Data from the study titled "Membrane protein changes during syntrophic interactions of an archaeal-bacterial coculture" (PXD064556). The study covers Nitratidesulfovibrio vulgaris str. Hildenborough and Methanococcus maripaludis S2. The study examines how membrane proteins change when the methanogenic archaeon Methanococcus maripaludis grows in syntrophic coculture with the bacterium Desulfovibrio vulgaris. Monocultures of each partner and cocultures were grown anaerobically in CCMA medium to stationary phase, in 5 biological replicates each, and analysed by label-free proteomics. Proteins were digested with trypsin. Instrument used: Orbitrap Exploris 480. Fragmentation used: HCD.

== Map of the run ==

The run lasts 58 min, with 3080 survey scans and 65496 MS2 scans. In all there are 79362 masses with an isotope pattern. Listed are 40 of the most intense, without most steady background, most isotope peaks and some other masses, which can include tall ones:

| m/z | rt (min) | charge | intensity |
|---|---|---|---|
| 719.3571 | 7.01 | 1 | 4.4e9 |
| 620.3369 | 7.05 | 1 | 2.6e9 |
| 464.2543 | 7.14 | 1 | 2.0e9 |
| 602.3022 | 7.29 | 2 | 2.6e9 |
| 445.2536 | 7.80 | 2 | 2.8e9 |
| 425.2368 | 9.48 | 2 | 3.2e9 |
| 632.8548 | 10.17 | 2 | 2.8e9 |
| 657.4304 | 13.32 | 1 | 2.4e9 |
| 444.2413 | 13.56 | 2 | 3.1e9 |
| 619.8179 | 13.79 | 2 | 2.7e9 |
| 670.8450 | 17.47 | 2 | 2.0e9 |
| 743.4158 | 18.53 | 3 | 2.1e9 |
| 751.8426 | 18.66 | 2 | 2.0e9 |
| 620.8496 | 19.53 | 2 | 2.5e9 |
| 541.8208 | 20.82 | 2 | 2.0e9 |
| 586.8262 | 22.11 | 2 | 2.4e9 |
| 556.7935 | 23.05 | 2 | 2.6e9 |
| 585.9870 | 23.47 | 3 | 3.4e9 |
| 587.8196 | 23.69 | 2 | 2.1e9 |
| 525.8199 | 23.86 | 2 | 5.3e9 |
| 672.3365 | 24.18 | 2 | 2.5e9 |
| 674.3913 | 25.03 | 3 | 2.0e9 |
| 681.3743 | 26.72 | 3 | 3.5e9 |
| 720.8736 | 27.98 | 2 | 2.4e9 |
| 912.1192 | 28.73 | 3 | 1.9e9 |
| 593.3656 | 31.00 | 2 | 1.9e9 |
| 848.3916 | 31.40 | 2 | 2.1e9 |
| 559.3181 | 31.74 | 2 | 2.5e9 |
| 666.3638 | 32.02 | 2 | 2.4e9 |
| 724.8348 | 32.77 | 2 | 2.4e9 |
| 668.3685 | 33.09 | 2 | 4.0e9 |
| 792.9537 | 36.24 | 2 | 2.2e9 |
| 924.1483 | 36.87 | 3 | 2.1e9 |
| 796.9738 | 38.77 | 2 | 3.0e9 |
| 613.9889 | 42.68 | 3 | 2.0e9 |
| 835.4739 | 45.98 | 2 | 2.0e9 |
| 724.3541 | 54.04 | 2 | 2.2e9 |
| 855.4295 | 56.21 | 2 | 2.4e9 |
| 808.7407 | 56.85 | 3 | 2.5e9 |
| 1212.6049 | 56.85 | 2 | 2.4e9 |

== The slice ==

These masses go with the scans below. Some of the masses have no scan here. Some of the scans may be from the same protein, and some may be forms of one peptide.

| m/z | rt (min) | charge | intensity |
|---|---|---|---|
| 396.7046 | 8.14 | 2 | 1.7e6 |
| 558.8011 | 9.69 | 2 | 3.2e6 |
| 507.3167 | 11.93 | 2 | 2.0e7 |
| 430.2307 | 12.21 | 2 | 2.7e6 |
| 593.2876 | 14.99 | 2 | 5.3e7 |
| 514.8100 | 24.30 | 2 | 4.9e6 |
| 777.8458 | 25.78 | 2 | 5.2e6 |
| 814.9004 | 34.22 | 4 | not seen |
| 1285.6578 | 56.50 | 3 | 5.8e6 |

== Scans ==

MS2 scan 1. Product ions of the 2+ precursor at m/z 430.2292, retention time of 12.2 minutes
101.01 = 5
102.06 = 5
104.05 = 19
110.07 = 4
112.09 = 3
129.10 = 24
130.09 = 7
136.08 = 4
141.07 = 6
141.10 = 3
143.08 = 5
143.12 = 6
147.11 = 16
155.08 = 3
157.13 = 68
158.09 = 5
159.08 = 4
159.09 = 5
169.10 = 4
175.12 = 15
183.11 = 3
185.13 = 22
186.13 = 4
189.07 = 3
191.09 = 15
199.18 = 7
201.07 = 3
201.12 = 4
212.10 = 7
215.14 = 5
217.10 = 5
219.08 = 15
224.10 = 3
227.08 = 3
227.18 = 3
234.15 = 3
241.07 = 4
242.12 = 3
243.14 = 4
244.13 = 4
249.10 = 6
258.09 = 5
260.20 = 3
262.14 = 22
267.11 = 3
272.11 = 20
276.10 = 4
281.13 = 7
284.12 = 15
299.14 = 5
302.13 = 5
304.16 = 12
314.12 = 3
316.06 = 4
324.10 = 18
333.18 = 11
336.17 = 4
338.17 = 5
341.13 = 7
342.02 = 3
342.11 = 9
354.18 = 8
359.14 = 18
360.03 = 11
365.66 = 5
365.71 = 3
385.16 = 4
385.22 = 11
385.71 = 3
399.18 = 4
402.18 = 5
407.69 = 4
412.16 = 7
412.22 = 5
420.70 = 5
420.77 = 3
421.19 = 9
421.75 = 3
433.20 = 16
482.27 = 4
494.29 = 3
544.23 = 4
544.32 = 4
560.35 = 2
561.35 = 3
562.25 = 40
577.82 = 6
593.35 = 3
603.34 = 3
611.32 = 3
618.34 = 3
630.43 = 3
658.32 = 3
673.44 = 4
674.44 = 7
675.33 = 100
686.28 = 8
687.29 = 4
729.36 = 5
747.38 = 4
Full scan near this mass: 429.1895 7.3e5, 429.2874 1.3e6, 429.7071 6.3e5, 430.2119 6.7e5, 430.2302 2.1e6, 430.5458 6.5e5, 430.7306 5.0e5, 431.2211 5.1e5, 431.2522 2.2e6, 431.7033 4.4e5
Fragment annotation:
175.12 → y1 +R
304.16 → y2 +E
433.20 → y3 +E
562.25 → y4 +E
675.33 → y5 +I
338.17 → y5^2+
185.13 → b2 +AI
158.09 → y1-NH3
544.23 → y4-H2O
157.13 → a2
102.06 → imm(E)
112.09 → imm(R-NH3)
186.13 → b2 isotope
Suggested sequence: AIIEEER
Match confidence: very strong
Next best: nothing close
Protein: Uncharacterized protein (MMP0664, Q6LZG4)

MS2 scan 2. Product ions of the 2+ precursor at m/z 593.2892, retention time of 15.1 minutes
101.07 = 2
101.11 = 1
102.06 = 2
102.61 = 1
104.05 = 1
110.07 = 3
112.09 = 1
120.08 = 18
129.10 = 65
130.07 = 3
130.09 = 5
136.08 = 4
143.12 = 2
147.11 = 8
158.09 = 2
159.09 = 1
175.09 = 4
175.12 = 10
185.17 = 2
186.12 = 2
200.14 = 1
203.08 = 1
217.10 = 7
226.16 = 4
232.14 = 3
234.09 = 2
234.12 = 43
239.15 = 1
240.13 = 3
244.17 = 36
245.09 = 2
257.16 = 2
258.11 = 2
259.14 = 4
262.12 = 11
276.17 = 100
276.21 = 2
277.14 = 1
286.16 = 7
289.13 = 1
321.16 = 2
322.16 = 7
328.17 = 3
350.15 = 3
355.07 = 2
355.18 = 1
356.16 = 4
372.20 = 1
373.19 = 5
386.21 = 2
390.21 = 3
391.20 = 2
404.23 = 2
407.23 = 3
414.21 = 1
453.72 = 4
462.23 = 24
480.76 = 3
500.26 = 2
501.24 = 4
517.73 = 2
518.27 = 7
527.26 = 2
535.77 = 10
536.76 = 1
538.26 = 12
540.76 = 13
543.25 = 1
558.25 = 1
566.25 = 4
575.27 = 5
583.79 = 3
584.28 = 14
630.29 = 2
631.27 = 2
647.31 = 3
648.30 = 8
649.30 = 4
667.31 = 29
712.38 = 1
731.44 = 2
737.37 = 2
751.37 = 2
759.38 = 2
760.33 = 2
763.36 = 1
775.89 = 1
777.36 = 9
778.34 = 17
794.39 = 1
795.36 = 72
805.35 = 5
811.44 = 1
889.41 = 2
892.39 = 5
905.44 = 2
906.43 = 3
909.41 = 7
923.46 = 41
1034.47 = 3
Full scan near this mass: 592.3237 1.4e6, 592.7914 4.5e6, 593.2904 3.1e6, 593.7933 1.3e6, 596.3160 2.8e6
Fragment annotation:
175.12 → y1 +R
276.17 → y2 +T
391.20 → y3 +D
538.26 → y4 +F
667.31 → y5 +E
795.36 → y6 +Q
923.46 → y7 +K
462.23 → y7^2+
535.77 → y8^2+ +F
262.12 → b2 +NF
390.21 → b3 +K
518.27 → b4 +Q
647.31 → b5 +E
909.41 → b7 +FD
158.09 → y1-NH3
259.14 → y2-NH3
649.30 → y5-H2O
778.34 → y6-NH3
906.43 → y7-NH3
453.72 → y7-NH3^2+
527.26 → y8-NH3^2+
245.09 → b2-NH3
373.19 → b3-NH3
500.26 → b4-H2O
501.24 → b4-NH3
630.29 → b5-NH3
777.36 → b6-NH3
234.12 → a2
584.28 → precursor-NH3^2+
257.16 → int(KQ)
258.11 → int(QE)
101.07 → imm(Q)
101.11 → imm(K)
102.06 → imm(E)
112.09 → imm(R-NH3)
120.08 → imm(F)
Suggested sequence: NFKQEFDTR picked at isotope +1
Match confidence: very strong
Next best: nothing close
Protein: Uncharacterized protein (MMP0664, Q6LZG4)

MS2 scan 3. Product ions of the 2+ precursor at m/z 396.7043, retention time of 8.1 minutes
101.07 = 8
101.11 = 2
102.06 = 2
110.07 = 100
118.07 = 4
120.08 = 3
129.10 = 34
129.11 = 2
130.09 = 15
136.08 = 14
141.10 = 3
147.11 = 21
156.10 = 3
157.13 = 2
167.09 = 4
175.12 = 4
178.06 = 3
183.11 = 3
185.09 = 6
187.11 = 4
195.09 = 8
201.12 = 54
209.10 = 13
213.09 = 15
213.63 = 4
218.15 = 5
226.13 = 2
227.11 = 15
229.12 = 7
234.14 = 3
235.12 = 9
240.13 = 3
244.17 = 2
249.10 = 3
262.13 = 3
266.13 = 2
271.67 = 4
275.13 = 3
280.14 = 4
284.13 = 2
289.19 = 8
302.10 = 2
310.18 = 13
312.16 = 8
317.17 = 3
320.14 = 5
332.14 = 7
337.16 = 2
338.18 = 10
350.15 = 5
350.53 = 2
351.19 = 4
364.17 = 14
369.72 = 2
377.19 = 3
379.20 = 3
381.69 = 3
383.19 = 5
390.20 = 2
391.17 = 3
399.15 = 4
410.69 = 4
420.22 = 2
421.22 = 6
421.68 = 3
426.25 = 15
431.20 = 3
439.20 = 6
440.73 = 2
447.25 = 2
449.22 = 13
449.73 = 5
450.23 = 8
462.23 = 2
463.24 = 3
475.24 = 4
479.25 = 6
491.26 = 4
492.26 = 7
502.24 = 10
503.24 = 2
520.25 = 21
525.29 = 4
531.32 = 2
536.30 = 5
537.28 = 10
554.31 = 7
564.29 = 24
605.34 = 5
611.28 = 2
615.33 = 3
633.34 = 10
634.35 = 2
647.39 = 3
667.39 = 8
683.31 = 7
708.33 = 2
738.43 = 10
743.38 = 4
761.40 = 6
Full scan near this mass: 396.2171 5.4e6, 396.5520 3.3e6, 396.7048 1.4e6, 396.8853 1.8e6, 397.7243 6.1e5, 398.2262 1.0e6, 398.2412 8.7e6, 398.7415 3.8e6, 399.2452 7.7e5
Fragment annotation: no ion series assigned
Suggested sequence: unassigned
Several fragments fit a peptide of similar m/z: HPDVALQHAAK (3+), giving y1 147.11, y2 218.15, b2 235.12, y3 289.19, b3 350.15, y4 426.25, b4 449.22, b5 520.25, b6 633.34, y7 738.43, b7 761.40

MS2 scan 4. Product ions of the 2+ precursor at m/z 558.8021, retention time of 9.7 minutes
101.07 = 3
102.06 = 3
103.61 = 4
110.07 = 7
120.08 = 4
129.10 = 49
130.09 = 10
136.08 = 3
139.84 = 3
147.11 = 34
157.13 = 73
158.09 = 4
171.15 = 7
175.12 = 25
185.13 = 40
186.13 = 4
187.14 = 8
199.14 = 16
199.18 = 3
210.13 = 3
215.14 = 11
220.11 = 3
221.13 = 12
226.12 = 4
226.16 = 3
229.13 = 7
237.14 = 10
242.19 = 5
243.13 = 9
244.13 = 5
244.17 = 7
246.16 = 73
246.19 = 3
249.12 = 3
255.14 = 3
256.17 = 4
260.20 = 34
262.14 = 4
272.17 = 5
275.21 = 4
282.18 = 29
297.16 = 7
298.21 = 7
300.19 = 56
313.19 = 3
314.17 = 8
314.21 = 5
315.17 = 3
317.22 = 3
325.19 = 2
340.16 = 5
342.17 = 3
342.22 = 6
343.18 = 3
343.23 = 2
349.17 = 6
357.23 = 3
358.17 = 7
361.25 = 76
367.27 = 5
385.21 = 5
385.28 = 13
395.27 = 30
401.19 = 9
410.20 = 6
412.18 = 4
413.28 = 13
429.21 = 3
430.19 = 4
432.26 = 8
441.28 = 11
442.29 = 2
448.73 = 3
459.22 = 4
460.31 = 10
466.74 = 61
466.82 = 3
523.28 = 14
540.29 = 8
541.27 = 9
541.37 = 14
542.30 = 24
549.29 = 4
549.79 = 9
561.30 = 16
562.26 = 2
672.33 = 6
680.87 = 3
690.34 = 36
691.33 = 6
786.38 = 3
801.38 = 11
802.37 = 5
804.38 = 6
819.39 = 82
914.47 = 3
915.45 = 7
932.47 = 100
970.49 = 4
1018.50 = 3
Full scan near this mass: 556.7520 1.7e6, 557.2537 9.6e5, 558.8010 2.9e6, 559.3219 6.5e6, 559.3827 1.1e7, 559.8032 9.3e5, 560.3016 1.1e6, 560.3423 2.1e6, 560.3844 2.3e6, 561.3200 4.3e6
Relative to scan 1, the neutral mass is about 257.15 Da heavier. The peaks in common include that scan's b2. Moved by the same mass: scan 1's y1 to 432.26 (y3 here), y2 to 561.30 (y4 here), y3 to 690.34 (y5 here), y4 to 819.39 (y6 here), y5 to 932.47 (y7 here).
Fragment annotation:
147.11 → y1 +K
432.26 → y3 +RE
561.30 → y4 +E
690.34 → y5 +E
819.39 → y6 +E
410.20 → y6^2+
932.47 → y7 +I
466.74 → y7^2+
523.28 → y8^2+ +I
185.13 → b2 +AI
298.21 → b3 +I
970.49 → b8
129.10 → y1-H2O
130.09 → y1-NH3
672.33 → y5-H2O
401.19 → y6-H2O^2+
915.45 → y7-NH3
157.13 → a2
215.14 → int(IE-CO)
243.13 → int(IE)
102.06 → imm(E)
Suggested sequence: AIIEEEREK
Match confidence: very strong
Next best: nothing close
Protein: Uncharacterized protein (MMP0664, Q6LZG4)

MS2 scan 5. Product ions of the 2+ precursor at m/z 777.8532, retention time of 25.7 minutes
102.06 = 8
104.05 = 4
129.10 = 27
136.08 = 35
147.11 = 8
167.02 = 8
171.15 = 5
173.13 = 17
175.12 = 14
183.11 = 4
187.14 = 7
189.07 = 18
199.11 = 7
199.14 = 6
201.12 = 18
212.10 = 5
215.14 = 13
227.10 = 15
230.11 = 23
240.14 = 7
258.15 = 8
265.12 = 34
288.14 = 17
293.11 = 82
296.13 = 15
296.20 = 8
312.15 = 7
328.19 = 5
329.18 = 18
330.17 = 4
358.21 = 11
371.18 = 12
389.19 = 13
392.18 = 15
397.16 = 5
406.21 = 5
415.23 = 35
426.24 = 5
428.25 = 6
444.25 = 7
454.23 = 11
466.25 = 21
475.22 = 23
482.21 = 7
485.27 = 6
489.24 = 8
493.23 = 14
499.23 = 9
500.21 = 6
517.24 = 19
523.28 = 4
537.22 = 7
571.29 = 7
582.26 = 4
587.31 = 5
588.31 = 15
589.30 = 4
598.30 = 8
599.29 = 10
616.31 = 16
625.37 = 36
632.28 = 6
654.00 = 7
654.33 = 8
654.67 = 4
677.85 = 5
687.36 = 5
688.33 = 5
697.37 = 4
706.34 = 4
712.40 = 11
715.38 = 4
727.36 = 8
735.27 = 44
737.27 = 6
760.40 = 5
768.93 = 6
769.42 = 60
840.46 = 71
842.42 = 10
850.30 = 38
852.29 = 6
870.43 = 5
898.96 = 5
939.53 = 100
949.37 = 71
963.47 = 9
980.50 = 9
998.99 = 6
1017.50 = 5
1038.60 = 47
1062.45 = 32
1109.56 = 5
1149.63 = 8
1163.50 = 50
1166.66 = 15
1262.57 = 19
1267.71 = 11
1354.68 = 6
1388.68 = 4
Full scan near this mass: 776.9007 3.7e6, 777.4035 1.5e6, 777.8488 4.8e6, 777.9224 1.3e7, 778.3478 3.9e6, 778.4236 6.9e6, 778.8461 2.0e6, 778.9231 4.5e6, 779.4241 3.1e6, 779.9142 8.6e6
Fragment annotation: no ion series assigned
Suggested sequence: no peptide assigned
Several fragments fit a peptide of similar m/z: MGVTQVVAGSPIGPNK (2+), giving y1 147.11, b2 189.07, b3 288.14, y3 358.21, b4 389.19, y4 415.23, b5 517.24, b6 616.31, y6 625.37, y7 712.40, b7 715.38, y8 769.42, y9 840.46, y10 939.53, y11 1038.60, y12 1166.66

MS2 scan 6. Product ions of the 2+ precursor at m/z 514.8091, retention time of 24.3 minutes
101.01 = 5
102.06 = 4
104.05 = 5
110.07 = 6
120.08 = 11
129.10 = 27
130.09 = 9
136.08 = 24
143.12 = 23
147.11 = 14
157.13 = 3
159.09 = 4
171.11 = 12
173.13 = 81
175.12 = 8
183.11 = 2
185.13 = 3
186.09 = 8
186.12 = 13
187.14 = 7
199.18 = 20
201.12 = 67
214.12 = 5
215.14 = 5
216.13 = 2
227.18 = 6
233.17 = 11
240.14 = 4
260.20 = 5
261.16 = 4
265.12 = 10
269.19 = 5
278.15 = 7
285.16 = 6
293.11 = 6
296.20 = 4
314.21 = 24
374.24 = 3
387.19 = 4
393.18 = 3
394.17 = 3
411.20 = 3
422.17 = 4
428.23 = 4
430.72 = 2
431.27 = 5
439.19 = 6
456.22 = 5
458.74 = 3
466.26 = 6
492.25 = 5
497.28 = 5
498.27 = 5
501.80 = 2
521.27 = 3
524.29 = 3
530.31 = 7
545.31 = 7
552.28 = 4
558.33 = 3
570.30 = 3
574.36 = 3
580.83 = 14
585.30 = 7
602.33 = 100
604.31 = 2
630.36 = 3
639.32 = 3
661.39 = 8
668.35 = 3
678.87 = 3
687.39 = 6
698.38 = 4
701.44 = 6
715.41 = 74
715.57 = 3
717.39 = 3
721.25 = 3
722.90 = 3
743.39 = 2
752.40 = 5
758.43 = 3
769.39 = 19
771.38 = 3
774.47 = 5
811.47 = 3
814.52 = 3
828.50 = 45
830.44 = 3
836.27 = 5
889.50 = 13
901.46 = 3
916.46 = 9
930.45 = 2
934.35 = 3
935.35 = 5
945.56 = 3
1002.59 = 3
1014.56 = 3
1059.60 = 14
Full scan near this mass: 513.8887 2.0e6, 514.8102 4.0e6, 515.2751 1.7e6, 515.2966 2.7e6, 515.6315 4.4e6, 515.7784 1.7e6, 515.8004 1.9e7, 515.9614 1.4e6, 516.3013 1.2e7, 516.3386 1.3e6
Fragment annotation:
147.11 → y1 +K
260.20 → y2 +L
374.24 → y3 +N
545.31 → y5 +NG
602.33 → y6 +G
715.41 → y7 +I
828.50 → y8 +L
201.12 → b2 +SL
314.21 → b3 +L
129.10 → y1-H2O
130.09 → y1-NH3
585.30 → y6-NH3
698.38 → y7-NH3
811.47 → y8-NH3
183.11 → b2-H2O
296.20 → b3-H2O
752.40 → b8-NH3
173.13 → a2
199.18 → int(LL-CO)
227.18 → int(LL)
Suggested sequence: SLLIGNGNLK
Match confidence: very strong
Next best: nothing close
Protein: Uncharacterized protein (MMP0664, Q6LZG4)
Likely interfering peptide: VANVTGLDISKDAIK (3+), giving b2 171.11, b3 285.16, y5 574.36, y6 661.39, y7 774.47, y8 889.50, y9 1002.59, y10 1059.60

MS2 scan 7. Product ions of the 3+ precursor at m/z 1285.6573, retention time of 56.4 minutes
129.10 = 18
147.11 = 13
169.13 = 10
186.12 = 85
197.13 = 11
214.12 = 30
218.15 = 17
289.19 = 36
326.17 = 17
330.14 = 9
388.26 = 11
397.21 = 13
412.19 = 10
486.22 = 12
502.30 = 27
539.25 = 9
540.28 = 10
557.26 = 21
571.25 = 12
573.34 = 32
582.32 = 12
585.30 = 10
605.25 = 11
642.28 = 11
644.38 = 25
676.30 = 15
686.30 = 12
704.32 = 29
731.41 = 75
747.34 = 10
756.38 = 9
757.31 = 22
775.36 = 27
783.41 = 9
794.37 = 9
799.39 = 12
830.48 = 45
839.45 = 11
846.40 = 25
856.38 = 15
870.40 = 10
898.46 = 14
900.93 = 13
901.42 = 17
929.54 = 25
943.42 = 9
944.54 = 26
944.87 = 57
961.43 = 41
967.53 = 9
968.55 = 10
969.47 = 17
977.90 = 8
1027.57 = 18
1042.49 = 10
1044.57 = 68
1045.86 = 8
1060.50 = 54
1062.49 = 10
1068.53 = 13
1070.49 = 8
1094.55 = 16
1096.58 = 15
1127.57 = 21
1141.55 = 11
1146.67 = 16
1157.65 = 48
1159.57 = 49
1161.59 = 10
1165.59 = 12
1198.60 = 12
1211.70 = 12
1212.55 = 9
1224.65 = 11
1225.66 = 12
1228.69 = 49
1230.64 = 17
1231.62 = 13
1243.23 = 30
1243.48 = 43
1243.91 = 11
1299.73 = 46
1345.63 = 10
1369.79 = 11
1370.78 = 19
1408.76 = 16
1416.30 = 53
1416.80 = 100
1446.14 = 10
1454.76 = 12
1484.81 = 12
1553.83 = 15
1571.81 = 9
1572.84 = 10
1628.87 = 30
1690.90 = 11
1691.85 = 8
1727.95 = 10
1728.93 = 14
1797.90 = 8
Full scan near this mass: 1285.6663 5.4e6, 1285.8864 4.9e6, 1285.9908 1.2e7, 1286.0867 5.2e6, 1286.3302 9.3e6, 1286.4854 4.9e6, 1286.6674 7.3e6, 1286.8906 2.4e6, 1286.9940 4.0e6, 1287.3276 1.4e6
Fragment annotation: no ion series assigned
Suggested sequence: unidentified

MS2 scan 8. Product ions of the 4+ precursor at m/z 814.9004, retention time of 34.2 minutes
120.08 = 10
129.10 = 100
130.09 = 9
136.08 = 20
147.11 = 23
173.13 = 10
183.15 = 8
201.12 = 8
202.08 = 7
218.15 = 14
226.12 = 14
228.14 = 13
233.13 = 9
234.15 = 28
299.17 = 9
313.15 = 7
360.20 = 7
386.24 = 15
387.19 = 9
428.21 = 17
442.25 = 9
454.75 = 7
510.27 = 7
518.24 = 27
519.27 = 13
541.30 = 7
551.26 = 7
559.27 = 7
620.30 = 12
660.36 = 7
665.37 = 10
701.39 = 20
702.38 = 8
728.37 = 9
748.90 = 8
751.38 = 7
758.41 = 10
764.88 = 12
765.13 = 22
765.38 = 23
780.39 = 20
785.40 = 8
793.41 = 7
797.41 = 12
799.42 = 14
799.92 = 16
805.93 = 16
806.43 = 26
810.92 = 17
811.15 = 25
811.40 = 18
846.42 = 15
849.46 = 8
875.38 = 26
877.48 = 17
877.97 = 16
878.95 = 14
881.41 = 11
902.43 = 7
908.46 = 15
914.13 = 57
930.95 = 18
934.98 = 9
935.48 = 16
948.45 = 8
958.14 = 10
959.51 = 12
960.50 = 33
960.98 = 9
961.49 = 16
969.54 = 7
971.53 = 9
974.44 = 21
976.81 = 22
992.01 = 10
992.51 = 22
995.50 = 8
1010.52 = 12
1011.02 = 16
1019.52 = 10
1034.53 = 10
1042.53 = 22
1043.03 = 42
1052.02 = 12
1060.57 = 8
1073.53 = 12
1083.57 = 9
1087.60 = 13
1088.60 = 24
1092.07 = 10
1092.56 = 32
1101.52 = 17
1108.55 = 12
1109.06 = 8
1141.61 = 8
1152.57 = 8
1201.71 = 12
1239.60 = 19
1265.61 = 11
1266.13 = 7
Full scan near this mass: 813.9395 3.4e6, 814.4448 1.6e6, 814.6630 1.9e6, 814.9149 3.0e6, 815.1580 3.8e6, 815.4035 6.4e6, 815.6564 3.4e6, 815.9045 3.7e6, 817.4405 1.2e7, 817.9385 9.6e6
Fragment annotation: no ion series assigned
Suggested sequence: unassigned

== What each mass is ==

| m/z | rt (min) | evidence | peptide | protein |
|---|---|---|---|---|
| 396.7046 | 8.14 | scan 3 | unknown | - |
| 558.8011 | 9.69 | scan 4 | AIIEEEREK | Uncharacterized protein (Q6LZG4) |
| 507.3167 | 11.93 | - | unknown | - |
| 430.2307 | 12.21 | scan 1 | AIIEEER | Uncharacterized protein (Q6LZG4) |
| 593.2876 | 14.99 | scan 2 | NFKQEFDTR picked at isotope +1 | Uncharacterized protein (Q6LZG4) |
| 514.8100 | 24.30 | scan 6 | SLLIGNGNLK | Uncharacterized protein (Q6LZG4) |
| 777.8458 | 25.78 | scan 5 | unknown | - |
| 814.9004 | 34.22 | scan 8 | unknown | - |
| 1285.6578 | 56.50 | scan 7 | unknown | - |

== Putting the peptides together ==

- Scans 1, 2, 4 and 6: 4 peptides of Uncharacterized protein (MMP0664, Q6LZG4). These scans cover residues 9-17, 70-78 and 82-91 of its 186 residues.